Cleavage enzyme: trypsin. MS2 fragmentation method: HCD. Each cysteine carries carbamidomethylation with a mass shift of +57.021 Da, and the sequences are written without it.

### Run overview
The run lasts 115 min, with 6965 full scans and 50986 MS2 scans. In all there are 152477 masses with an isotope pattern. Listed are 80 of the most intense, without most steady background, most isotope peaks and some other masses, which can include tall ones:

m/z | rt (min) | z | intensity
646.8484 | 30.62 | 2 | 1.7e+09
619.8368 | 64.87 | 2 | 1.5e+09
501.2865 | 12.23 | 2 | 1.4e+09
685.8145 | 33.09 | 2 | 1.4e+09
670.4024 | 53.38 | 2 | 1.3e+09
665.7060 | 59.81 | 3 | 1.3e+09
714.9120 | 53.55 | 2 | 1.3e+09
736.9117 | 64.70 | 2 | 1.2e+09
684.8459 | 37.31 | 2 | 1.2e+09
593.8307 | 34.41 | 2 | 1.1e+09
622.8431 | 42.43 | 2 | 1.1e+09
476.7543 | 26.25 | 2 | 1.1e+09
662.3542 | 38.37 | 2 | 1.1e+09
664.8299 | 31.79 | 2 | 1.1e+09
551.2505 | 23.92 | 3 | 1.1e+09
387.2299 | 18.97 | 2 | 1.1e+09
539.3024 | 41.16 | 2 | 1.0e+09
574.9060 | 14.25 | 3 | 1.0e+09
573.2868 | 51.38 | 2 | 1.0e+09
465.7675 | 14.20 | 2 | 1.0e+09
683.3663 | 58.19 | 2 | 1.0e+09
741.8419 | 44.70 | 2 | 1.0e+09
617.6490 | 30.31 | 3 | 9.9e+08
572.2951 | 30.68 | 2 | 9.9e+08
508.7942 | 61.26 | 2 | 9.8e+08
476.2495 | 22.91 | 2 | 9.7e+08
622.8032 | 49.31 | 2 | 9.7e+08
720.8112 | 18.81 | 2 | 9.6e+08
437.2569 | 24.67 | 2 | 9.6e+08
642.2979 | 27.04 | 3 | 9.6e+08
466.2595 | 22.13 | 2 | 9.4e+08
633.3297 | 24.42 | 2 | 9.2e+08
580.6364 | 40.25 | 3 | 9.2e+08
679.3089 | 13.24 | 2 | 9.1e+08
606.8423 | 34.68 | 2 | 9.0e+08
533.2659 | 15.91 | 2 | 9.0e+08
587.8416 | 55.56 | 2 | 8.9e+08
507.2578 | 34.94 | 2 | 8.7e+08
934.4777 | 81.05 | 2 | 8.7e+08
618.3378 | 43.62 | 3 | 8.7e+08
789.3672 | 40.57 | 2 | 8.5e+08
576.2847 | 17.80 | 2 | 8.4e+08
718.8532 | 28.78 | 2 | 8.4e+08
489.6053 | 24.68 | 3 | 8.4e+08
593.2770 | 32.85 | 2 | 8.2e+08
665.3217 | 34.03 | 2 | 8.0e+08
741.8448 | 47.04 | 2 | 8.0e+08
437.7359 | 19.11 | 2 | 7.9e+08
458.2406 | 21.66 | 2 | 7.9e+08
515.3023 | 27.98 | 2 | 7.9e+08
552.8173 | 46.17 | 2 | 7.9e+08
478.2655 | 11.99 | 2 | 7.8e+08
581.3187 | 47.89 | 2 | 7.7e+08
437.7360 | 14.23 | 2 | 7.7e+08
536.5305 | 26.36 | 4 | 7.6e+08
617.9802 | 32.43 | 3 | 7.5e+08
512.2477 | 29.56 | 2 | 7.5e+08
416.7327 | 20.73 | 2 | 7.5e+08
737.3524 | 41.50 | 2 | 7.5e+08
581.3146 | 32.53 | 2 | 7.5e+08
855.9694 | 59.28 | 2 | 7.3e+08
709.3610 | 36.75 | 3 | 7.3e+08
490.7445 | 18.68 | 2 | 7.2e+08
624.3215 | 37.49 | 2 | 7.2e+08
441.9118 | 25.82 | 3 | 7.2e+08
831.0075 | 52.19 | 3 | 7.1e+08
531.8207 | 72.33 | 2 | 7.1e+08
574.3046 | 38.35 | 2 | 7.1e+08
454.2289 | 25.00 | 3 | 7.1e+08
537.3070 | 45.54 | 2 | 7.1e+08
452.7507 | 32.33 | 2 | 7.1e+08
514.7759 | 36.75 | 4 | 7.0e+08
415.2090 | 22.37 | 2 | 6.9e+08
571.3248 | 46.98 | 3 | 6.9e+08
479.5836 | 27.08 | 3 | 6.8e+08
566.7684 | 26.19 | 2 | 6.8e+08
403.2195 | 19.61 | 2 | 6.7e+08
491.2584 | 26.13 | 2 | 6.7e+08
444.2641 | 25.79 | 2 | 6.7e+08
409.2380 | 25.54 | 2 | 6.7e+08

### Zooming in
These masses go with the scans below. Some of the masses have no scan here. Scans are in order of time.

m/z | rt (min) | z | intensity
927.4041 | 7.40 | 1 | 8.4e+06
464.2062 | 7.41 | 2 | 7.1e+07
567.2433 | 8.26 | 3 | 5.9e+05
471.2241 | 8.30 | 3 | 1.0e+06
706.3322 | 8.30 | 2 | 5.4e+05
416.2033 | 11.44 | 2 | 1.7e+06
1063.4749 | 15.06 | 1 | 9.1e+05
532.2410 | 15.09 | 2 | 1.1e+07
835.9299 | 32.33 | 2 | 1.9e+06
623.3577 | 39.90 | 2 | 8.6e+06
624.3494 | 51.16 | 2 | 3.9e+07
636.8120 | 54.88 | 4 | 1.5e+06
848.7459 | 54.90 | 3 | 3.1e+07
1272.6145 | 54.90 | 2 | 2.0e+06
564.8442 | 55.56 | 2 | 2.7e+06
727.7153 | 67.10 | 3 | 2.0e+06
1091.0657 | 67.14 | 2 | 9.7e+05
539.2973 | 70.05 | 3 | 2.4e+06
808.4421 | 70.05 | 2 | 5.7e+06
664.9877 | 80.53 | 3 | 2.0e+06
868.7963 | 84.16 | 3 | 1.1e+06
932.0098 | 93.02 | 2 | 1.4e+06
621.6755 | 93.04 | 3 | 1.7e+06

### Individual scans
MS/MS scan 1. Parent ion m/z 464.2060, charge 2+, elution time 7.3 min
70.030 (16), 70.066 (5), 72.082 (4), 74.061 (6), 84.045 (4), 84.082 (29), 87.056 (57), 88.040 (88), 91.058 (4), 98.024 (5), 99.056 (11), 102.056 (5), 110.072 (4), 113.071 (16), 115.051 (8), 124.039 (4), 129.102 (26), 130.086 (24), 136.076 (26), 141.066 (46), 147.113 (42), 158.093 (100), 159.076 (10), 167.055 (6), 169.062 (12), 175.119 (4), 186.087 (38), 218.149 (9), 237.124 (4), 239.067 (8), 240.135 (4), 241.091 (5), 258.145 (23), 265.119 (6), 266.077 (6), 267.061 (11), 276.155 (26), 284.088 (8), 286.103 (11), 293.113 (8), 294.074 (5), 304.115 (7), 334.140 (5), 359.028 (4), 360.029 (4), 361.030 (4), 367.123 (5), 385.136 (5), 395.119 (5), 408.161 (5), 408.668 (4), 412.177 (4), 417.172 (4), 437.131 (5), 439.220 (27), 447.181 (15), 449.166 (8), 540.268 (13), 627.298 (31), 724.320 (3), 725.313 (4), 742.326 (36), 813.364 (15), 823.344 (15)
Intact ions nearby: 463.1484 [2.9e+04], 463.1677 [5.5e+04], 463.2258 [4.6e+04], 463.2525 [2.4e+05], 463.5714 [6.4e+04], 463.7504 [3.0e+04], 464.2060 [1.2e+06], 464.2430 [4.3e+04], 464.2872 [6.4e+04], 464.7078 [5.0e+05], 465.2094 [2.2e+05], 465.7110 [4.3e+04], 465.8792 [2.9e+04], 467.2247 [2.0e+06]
Assignments: y1 147.113; y2 276.155; y3 439.220; y4 540.268; y5 627.298; y6 742.326; y7 813.364; b2 186.087; y1-H2O 129.102; y1-NH3 130.086; y2-H2O 258.145; y6-H2O 724.320; b2-NH3 169.062; b3-NH3 284.088; a1 87.056; a2 158.093; int. TY-CO 237.124; int. TY 265.119; int. DST-H2O 286.103; int. YE 293.113; int. DST 304.115; T immonium 74.061; E-H2O immonium 84.045; K-NH3 immonium 84.082; D immonium 88.040; E immonium 102.056; Y immonium 136.076
Candidates, best first:
1. NADSTYEK (prob. 99%)

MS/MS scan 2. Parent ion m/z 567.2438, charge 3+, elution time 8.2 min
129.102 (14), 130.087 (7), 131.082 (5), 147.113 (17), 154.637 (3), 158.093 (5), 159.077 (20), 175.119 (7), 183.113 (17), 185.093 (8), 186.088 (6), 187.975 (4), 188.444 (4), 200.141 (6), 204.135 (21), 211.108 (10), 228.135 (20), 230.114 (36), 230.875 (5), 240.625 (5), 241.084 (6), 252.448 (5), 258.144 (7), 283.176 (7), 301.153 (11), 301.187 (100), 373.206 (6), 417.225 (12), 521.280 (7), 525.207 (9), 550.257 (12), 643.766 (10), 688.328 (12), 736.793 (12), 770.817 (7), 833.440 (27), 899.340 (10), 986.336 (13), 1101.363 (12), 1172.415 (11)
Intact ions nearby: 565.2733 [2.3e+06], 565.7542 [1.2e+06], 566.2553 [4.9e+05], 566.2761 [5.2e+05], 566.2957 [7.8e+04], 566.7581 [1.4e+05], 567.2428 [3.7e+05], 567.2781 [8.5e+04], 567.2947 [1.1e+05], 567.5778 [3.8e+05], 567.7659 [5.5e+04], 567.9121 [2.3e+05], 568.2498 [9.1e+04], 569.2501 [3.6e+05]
Assignments: y1 147.113; y2 204.135; y3 301.187; y7 688.328; y13^2 643.766; y15^2 736.793; b2 228.135; y1-H2O 129.102; y1-NH3 130.087; y3-H2O 283.176; b2-NH3 211.108; a2 200.141; int. NA-CO 158.093; int. NA 186.088
Candidates, best first:
1. LNADSDDGSHGSQDPGK (prob. 90%)

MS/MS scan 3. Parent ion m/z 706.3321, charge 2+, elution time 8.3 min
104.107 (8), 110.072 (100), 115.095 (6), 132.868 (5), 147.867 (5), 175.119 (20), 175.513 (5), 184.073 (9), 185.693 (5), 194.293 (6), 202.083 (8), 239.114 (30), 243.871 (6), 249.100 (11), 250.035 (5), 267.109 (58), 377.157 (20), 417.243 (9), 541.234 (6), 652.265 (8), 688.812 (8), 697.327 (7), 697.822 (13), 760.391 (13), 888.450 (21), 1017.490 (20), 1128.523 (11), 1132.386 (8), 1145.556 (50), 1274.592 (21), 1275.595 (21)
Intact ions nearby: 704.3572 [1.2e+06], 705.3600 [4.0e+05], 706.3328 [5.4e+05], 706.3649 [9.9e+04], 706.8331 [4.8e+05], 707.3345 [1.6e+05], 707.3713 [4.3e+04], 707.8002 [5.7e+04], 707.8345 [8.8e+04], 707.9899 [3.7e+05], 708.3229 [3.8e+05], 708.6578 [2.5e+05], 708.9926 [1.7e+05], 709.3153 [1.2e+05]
Assignments: y1 175.119; y3 417.243; y6 760.391; y7 888.450; y8 1017.490; y9 1145.556; y10 1274.592; b2 267.109; b5 652.265; y9-NH3 1128.523; b2-H2O 249.100; b3-H2O 377.157; a2 239.114; prec-H2O^2 697.327; prec-NH3^2 697.822; H immonium 110.072; y10 isotope 1275.595
Candidates, best first:
1. HEQEQSQQLER (prob. 99%)

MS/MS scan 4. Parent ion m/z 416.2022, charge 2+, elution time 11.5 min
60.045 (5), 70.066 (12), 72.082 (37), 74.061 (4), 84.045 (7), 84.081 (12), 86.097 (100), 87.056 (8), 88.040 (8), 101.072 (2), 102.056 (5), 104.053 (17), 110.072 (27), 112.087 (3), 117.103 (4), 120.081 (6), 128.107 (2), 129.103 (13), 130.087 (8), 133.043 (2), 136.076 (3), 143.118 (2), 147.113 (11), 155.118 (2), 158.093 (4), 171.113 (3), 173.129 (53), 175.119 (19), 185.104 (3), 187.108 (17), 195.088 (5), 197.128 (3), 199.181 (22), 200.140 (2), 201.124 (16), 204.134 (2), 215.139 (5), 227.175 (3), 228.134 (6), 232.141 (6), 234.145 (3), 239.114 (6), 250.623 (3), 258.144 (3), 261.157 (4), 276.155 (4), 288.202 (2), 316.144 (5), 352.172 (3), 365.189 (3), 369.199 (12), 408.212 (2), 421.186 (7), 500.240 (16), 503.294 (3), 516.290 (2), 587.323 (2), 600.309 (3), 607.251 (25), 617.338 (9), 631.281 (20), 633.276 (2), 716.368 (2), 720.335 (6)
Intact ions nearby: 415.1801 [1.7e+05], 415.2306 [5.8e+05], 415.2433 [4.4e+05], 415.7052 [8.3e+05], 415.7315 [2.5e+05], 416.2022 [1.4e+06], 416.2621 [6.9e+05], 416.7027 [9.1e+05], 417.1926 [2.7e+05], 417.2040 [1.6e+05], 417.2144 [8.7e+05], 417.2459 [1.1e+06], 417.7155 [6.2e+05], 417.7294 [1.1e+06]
Assignments: y1 175.119; y2 232.141; y3 369.199; y4 500.240; y4^2 250.623; y5 631.281; y5^2 316.144; b2 201.124; y1-NH3 158.093; y3-NH3 352.172; a1 60.045; a2 173.129; int. HG 195.088; L/I immonium 86.097; M immonium 104.053; H immonium 110.072; R-NH3 immonium 112.087
Candidates, best first:
1. SLMMHGR (prob. 98%)

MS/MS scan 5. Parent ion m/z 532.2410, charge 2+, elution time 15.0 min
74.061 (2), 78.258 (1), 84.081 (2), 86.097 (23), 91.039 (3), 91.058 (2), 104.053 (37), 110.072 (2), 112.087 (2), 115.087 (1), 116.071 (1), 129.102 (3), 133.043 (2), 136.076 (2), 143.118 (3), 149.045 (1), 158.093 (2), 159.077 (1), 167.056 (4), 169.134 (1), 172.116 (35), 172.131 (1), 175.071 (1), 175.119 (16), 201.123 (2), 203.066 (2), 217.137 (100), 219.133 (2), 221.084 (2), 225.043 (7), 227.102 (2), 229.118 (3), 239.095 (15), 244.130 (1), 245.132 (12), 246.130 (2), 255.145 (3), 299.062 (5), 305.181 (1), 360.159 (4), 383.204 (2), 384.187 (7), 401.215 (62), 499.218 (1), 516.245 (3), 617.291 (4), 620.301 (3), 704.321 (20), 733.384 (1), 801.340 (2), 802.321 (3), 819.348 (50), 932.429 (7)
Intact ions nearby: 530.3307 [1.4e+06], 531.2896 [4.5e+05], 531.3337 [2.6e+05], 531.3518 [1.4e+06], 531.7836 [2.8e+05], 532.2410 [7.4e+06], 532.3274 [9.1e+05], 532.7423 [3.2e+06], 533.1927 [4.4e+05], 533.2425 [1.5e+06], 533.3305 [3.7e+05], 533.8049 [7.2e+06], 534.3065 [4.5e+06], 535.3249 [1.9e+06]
Assignments: y1 175.119; y3 401.215; y4 516.245; y5 617.291; y6 704.321; y7 819.348; y8 932.429; b2 245.132; b3 360.159; y1-NH3 158.093; y3-H2O 383.204; y3-NH3 384.187; y4-NH3 499.218; y7-H2O 801.340; y7-NH3 802.321; a2 217.137; int. DS-CO 175.071; int. ID-CO 201.123; int. DS 203.066; int. PE 227.102; int. ID 229.118; T immonium 74.061; L/I immonium 86.097; M immonium 104.053; R-NH3 immonium 112.087
Candidates, best first:
1. MIDSTDPER (prob. 99%)

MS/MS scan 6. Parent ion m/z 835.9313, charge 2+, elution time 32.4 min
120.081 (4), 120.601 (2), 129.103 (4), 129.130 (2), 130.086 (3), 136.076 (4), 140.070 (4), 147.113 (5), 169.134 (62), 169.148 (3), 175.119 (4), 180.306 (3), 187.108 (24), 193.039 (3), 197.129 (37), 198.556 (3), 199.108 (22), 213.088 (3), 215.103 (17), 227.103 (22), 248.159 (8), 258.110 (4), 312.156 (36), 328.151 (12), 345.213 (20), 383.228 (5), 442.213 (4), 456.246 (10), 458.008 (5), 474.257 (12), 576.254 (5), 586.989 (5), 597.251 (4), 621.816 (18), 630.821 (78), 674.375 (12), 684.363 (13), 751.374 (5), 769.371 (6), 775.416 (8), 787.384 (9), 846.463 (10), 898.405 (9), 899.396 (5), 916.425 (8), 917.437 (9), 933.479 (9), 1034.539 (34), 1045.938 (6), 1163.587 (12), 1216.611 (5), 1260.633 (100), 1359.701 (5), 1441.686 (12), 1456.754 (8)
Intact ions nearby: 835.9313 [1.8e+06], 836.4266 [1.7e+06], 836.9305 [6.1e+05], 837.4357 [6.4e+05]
Assignments: y1 147.113; y2 248.159; y3 345.213; y4 474.257; y6 674.375; y7 775.416; y8 846.463; y9 933.479; y10 1034.539; y11 1163.587; y12 1260.633; y12^2 630.821; y13 1359.701; y14 1456.754; b2 215.103; b3 312.156; y1-H2O 129.103; y1-NH3 130.086; y4-H2O 456.246; y12-H2O^2 621.816; a2 187.108; int. VP-CO 169.134; int. VP 197.129; int. PT 199.108; int. PE 227.103; int. PET 328.151
Candidates, best first:
1. DVPVPETSATTVEPTK (prob. 99%)

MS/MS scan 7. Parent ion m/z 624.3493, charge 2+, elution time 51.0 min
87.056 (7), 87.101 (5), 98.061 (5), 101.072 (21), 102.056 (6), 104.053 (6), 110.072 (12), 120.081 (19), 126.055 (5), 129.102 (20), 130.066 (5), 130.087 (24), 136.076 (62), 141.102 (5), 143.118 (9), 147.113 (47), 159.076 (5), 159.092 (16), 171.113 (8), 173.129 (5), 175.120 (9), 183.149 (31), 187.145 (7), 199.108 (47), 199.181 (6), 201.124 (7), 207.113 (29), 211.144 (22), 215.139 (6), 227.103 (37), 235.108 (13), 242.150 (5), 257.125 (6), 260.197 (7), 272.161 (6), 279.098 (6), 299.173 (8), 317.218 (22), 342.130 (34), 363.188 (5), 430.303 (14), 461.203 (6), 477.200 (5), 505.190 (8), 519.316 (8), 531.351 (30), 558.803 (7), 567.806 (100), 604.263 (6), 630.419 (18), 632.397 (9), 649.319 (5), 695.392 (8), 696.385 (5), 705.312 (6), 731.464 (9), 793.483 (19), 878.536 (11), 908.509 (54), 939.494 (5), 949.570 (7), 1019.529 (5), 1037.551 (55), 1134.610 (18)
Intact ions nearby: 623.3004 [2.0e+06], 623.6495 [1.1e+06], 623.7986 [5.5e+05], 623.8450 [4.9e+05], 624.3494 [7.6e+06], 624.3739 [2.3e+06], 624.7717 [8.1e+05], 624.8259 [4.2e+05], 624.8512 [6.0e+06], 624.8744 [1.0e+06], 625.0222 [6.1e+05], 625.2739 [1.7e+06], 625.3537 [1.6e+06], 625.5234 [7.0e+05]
Assignments: y1 147.113; y2 260.197; y3 317.218; y4 430.303; y5 531.351; y6 630.419; y7 793.483; y8 908.509; y9 1037.551; y10 1134.610; y10^2 567.806; b2 211.144; y1-H2O 129.102; y1-NH3 130.087; y10-H2O^2 558.803; a2 183.149; int. VT-CO 173.129; int. TL-CO 187.145; int. PE-CO 199.108; int. VT 201.124; int. TL 215.139; int. PE 227.103; int. TLG 272.161; int. DY 279.098; int. PED 342.130; int. PEDY 505.190; int. PEDYV 604.263; int. PEDYVT 705.312; E immonium 102.056; Y immonium 136.076
Candidates, best first:
1. LPEDYVTLGIK (prob. 99%)
Likely interfering peptide: IGQAFVIATSLK, charge 2, m/z 624.37; its peaks: b2 171.113; b3 299.173; y5 519.316; y6 632.397; y7 731.464; y8 878.536; y9 949.570

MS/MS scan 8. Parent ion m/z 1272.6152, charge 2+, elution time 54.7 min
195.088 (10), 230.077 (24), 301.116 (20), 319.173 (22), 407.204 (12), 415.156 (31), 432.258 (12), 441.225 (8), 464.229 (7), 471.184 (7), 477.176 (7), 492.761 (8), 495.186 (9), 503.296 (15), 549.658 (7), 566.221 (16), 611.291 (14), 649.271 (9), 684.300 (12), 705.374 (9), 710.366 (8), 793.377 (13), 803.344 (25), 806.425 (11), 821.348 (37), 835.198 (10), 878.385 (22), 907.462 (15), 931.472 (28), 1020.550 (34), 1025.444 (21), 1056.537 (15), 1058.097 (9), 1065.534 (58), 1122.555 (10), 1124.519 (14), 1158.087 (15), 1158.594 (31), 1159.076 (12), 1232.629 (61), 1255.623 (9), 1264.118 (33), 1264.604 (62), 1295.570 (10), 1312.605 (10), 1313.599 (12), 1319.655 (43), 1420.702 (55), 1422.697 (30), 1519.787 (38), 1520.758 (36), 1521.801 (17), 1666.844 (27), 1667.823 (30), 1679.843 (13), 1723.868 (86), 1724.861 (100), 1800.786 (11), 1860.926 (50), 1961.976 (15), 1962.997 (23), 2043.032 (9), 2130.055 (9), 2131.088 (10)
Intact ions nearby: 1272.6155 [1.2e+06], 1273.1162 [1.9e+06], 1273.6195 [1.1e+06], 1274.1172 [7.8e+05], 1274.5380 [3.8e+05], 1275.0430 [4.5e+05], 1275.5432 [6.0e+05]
Assignments: y3 319.173; y4 432.258; y5 503.296; y7 705.374; y8 806.425; y9 907.462; y10 1020.550; y12 1232.629; y13 1319.655; y14 1420.702; y15 1519.787; y16 1666.844; y17 1723.868; y18 1860.926; y19 1961.976; y21 2130.055; y21^2 1065.534; y22^2 1122.555; y23^2 1158.087; b2 230.077; b3 301.116; b4 415.156; b7 684.300; b8 821.348; b9 878.385; b10 1025.444; b11 1124.519; b13 1312.605; y21-H2O^2 1056.537; b5-NH3 495.186; b6-NH3 566.221; b8-H2O 803.344; b13-NH3 1295.570; prec-NH3^2 1264.118; int. HG 195.088; int. PATH 407.204; int. HGFV 441.225; int. PATHG 464.229; int. PATHGF 611.291; y23^2 isotope 1158.594; b13 isotope 1313.599; y17 isotope 1724.861
Candidates, best first:
1. NDANPATHGFVTSPDITTAMAISGR (prob. 99%)

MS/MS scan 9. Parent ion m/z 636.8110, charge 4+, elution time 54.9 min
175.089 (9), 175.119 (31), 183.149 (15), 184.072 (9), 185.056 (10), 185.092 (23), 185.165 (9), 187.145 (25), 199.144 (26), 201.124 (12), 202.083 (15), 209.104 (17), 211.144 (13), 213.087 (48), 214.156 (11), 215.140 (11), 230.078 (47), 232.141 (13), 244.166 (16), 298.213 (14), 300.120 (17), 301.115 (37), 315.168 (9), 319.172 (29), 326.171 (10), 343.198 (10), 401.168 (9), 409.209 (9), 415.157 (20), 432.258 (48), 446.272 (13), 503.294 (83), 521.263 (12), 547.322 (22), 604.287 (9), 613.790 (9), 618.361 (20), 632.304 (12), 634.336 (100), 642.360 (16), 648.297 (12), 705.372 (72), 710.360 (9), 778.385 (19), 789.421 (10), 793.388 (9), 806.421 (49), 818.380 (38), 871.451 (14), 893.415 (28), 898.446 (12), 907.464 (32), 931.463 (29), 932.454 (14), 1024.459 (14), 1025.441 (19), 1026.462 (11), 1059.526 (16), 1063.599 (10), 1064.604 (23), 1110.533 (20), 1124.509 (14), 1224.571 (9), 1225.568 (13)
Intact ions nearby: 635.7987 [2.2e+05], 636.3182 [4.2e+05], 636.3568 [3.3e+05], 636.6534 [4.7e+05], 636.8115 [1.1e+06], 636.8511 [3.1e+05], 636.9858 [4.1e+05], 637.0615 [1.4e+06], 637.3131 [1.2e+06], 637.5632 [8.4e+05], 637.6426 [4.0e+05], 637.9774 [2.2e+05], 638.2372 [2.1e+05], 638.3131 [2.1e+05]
Same neutral mass as scan 8, at another charge and at about the same time. The peaks in common include that scan's b10, b11, y3, y4, y5, y7, y8 and y9.
Assignments: y1 175.119; y2 232.141; y3 319.172; y4 432.258; y5 503.294; y6 634.336; y7 705.372; y8 806.421; y9 907.464; b2 230.078; b3 301.115; b4 415.157; b10 1025.441; b11 1124.509; b12 1225.568; a2 202.083; prec-H2O^4 632.304; int. SP 185.092; int. IT-CO 187.145; int. VT 201.124; int. PD 213.087; int. IT 215.140; int. SPD 300.120; int. PDI 326.171; int. TSPD 401.168
Candidates, best first:
1. NDANPATHGFVTSPDITTAMAISGR (prob. 99%)
Likely interfering peptide: VVVLGAGDTAMDCATSALR, charge 3, m/z 636.32; its peaks: b2 199.144; b3 298.213; y4 446.272; y5 547.322; y6 618.361; y7 778.385; y8 893.415; y9 1024.459

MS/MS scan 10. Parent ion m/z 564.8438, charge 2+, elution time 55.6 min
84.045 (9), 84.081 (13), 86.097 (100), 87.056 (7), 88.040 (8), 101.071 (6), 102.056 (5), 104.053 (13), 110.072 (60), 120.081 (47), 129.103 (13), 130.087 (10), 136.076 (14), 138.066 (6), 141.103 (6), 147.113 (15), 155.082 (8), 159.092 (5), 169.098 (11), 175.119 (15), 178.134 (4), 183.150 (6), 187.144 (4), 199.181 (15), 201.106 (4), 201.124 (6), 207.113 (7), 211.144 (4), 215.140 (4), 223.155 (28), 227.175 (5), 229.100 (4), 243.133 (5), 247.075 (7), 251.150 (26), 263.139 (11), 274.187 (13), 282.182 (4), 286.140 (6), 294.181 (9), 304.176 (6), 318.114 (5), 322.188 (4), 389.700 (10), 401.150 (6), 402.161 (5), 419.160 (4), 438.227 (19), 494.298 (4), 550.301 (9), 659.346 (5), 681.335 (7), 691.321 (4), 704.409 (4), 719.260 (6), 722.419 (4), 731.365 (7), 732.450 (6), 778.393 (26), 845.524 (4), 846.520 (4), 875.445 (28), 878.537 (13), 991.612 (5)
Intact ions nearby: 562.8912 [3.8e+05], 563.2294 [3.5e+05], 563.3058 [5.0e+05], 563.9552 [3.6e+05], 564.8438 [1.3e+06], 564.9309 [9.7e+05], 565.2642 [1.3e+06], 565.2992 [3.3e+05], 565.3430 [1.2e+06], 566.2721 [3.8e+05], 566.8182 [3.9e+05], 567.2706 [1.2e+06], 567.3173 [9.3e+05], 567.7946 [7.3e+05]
Assignments: y1 147.113; y2 294.181; y4 494.298; y8 878.537; y9 991.612; b2 251.150; b3 322.188; b7 722.419; y1-H2O 129.103; y1-NH3 130.087; b3-H2O 304.176; b7-H2O 704.409; a2 223.155; int. LS 201.124; K-NH3 immonium 84.081; L/I immonium 86.097; H immonium 110.072; F immonium 120.081
Candidates, best first:
1. HLALSLSLFK (prob. 99%)
Likely interfering peptide: MDATANDVPPMFEVR, charge 3, m/z 564.93; its peaks: y1 175.119; b2 247.075; y2 274.187; b3 318.114; b4 419.160; y4 550.301; y5 681.335; y6 778.393; y7 875.445

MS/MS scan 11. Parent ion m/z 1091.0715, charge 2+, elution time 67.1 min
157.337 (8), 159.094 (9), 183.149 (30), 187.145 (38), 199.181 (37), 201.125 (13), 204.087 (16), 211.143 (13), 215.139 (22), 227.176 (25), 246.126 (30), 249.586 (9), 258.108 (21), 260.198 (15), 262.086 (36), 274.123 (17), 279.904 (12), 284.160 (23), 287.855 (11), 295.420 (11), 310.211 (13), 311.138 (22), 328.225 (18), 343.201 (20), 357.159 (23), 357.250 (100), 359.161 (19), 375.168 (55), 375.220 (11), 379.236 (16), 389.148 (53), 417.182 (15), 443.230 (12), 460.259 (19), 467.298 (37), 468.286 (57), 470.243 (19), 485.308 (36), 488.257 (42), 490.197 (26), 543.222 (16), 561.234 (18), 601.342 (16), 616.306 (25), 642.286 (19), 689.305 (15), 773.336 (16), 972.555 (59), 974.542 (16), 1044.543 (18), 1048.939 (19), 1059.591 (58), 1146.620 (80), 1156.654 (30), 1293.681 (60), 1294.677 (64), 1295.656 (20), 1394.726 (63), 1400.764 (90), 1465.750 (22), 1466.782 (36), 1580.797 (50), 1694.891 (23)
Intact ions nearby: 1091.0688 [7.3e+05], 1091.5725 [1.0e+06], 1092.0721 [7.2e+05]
Assignments: y2 260.198; y3 357.250; y4 485.308; y8 972.555; y9 1059.591; y10 1146.620; y11 1293.681; y12 1394.726; y13 1465.750; y14 1580.797; b2 227.176; b3 328.225; b4 488.257; b5 601.342; y4-H2O 467.298; y4-NH3 468.286; b3-H2O 310.211; b4-H2O 470.243; a2 199.181; a4 460.259; int. PL-CO 183.149; int. LT-CO 187.145; int. PL 211.143; int. LT 215.139; int. CL-CO 246.126; int. TC 262.086; int. CL 274.123; int. PYN 375.168; int. CLD 389.148; int. TCLD 490.197; y11 isotope 1294.677
Candidates, best first:
1. ILTCLDATFSSPYNIQPLK (prob. 99%)

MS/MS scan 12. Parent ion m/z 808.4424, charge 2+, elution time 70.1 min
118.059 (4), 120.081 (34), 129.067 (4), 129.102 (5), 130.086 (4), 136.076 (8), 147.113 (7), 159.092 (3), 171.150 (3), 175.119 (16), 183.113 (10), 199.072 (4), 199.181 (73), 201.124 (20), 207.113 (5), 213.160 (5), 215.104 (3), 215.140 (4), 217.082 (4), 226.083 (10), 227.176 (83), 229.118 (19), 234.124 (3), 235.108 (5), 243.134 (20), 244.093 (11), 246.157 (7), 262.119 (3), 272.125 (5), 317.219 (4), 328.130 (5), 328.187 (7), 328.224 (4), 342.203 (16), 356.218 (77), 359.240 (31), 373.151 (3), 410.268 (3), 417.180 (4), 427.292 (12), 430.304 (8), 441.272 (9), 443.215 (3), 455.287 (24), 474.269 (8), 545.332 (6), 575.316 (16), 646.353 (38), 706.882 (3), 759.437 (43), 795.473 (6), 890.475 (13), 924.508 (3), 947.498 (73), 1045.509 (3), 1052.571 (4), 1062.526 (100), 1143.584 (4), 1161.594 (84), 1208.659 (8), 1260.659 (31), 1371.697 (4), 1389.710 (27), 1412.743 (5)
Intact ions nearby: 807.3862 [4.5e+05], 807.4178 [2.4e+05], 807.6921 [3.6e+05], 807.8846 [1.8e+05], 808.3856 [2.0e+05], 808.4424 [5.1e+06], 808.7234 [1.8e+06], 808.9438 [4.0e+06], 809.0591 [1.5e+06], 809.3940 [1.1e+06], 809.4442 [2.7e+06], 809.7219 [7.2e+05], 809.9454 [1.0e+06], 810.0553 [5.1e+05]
Assignments: y1 175.119; y2 246.157; y3 359.240; y4 474.269; y5 575.316; y6 646.353; y7 759.437; y8 890.475; y9 947.498; y10 1062.526; y11 1161.594; y12 1260.659; y13 1389.710; b2 227.176; b3 356.218; b4 455.287; y10-NH3 1045.509; y11-H2O 1143.584; y13-H2O 1371.697; a2 199.181; a3 328.224; a4 427.292; int. TD-H2O 199.072; int. EV-CO 201.124; int. VD 215.104; int. LE-CO 215.140; int. TD 217.082; int. EV 229.118; int. LE 243.134; int. VDG 272.125; int. EVV 328.187; int. LEV 342.203; int. DGML 417.180; int. LEVV 441.272; int. EVVD 443.215
Candidates, best first:
1. LLEVVDGMLATDIAR (prob. 99%)

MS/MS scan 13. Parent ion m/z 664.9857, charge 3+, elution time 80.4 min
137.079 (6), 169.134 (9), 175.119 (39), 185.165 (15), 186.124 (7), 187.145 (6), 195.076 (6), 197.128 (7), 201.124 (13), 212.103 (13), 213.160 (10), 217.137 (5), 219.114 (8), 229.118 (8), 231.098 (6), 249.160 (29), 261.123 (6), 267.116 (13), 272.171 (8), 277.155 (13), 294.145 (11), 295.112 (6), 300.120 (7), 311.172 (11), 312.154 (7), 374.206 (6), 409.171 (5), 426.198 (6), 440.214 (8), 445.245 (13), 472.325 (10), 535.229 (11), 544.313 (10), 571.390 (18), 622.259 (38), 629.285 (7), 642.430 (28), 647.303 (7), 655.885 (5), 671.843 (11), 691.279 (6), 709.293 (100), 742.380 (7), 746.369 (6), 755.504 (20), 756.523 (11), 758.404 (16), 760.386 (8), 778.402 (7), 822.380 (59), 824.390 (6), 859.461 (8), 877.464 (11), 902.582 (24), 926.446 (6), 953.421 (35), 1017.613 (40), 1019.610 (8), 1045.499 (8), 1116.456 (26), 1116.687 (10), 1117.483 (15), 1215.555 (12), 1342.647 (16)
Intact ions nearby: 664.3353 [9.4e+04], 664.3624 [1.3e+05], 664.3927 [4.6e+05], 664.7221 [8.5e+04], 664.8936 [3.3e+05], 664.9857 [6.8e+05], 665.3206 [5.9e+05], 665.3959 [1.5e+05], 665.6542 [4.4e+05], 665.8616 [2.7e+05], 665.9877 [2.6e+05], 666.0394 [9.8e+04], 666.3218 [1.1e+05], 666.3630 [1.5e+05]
Assignments: y1 175.119; y4 535.229; y5 622.259; y6 709.293; y7 822.380; y8 953.421; y10 1215.555; b2 277.155; b7 778.402; b8 877.464; y6-H2O 691.279; b6-H2O 647.303; b7-H2O 760.386; b8-H2O 859.461; a2 249.160; int. IV-CO 185.165; int. SI 201.124; int. IV 213.160; int. TE 231.098; int. YM-CO 267.116; int. YM 295.112
Candidates, best first:
1. LYATESIVYMLSSNMDR (prob. 99%)

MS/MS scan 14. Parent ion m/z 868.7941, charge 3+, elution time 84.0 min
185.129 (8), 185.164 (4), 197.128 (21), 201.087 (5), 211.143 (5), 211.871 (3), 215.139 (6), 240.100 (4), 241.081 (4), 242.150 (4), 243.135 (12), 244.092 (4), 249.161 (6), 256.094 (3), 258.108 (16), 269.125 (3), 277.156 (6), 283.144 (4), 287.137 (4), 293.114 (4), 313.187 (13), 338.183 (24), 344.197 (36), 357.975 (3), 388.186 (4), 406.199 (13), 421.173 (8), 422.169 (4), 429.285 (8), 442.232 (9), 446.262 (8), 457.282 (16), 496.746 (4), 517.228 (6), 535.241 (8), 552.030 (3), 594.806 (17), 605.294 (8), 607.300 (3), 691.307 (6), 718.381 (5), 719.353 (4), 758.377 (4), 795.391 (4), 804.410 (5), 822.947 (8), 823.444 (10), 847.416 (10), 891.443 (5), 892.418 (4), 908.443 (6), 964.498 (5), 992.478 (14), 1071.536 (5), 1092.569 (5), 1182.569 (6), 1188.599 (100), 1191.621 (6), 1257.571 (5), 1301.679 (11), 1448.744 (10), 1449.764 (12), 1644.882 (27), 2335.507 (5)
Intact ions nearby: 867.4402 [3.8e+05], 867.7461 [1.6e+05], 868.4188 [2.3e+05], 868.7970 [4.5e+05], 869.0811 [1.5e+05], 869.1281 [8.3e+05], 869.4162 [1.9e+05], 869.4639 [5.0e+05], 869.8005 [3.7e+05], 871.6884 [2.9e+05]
Assignments: y2 338.183; y5 691.307; y6 804.410; y7 891.443; y8 992.478; y8^2 496.746; y10 1188.599; y10^2 594.806; y11 1301.679; y12 1448.744; y14 1644.882; y14^2 822.947; b2 185.129; b3 313.187; b4 442.232; b5 605.294; b6 718.381; b7 847.416; int. PV 197.128; int. IP 211.143; int. IT 215.139; int. QE-H2O 240.100; int. IQ 242.150; int. LE 243.135; int. YL-CO 249.161; int. QE 258.108; int. YL 277.156; int. EY 293.114; int. PVF 344.197; int. EYL-H2O 388.186; int. EYL 406.199; int. QEY 421.173; int. IPVF 457.282; int. EYLE 535.241; y14^2 isotope 823.444
Candidates, best first:
1. AIQEYLEIPVFLPVTSITHDYR (prob. 95%)

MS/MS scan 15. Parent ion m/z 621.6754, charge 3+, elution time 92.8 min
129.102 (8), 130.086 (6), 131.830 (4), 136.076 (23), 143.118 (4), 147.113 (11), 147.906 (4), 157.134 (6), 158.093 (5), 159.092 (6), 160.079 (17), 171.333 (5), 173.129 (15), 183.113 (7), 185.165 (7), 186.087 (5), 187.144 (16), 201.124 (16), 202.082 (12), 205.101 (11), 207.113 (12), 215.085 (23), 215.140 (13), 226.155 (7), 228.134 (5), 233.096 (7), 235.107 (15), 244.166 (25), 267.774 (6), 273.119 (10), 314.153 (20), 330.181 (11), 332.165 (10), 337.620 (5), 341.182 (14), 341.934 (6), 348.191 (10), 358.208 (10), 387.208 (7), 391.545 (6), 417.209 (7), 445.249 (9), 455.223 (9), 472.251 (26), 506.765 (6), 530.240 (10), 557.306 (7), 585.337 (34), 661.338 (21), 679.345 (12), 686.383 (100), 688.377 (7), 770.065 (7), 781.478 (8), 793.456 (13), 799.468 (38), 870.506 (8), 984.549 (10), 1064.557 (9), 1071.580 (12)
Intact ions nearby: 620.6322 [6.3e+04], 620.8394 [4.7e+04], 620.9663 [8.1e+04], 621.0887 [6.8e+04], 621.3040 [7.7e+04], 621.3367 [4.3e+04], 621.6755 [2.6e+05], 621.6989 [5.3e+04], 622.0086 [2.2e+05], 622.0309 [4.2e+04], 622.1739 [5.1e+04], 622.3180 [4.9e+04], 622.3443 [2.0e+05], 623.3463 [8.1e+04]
Assignments: y1 147.113; y2 244.166; y3 358.208; y4 472.251; y5 585.337; y6 686.383; y7 799.468; y8 870.506; y9 984.549; y10 1071.580; b2 233.096; b3 332.165; b4 445.249; b6 679.345; y1-H2O 129.102; y1-NH3 130.086; y2-H2O 226.155; y3-NH3 341.182; y4-NH3 455.223; b2-H2O 215.085; b3-H2O 314.153; b6-H2O 661.338; a2 205.101; int. NA-CO 158.093; int. TV-CO 173.129; int. TV-H2O 183.113; int. NA 186.087; int. LT-CO 187.144; int. TV 201.124; int. SN 202.082; int. SF-CO 207.113; int. LT 215.140; int. LN 228.134; int. SF 235.107; int. SNA 273.119; int. LSF-H2O 330.181; int. LSF 348.191
Candidates, best first:
1. MTVLSFISNALTLNNPK (prob. 99%)

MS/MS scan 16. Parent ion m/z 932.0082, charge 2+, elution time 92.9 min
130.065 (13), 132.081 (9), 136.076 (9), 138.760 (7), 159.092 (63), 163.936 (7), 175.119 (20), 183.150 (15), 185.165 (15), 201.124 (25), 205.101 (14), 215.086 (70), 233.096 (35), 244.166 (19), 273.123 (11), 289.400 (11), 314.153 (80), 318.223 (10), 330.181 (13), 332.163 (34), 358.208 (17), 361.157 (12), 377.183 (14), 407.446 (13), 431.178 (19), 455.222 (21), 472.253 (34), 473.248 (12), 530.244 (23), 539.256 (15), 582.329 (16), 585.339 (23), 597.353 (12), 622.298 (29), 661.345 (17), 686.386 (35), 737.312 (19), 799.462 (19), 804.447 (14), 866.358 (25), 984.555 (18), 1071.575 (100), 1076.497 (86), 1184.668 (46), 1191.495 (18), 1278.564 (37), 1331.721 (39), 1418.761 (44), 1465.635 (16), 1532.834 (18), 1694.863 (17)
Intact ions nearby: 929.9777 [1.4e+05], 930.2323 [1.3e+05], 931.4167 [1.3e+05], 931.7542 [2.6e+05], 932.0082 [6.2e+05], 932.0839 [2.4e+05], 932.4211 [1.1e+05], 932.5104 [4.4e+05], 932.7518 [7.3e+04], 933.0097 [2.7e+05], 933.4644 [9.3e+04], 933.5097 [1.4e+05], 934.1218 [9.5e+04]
Same neutral mass as scan 15, in a different charge state and at about the same time. Recurring here: that scan's y2, y3, y4, y5, y6, y7, y9 and y10.
Assignments: y2 244.166; y3 358.208; y4 472.253; y5 585.339; y6 686.386; y7 799.462; y9 984.555; y10 1071.575; y11 1184.668; y12 1331.721; y13 1418.761; b2 233.096; b3 332.163; y4-NH3 455.222; b2-H2O 215.086; b3-H2O 314.153; b6-H2O 661.345; a2 205.101; int. TV 201.124
Candidates, best first:
1. MTVLSFISNALTLNNPK (prob. 99%)

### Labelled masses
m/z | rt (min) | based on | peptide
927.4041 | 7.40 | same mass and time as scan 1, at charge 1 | NADSTYEK
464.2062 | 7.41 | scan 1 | NADSTYEK
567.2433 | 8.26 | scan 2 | LNADSDDGSHGSQDPGK
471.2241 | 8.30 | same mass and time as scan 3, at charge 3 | HEQEQSQQLER
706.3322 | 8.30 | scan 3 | HEQEQSQQLER
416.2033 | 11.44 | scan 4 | SLMMHGR
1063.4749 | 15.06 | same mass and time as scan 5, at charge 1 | MIDSTDPER
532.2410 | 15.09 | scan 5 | MIDSTDPER
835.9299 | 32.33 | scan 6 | DVPVPETSATTVEPTK
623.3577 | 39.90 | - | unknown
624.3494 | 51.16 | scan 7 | LPEDYVTLGIK
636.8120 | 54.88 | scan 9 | NDANPATHGFVTSPDITTAMAISGR
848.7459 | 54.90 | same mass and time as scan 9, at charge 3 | NDANPATHGFVTSPDITTAMAISGR
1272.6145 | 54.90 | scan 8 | NDANPATHGFVTSPDITTAMAISGR
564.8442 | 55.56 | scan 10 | HLALSLSLFK
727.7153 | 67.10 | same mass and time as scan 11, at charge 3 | ILTCLDATFSSPYNIQPLK
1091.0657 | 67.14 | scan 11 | ILTCLDATFSSPYNIQPLK
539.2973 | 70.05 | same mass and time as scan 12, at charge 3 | LLEVVDGMLATDIAR
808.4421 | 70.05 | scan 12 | LLEVVDGMLATDIAR
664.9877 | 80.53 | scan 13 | LYATESIVYMLSSNMDR
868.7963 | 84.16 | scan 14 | AIQEYLEIPVFLPVTSITHDYR
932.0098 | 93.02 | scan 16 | MTVLSFISNALTLNNPK
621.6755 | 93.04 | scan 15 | MTVLSFISNALTLNNPK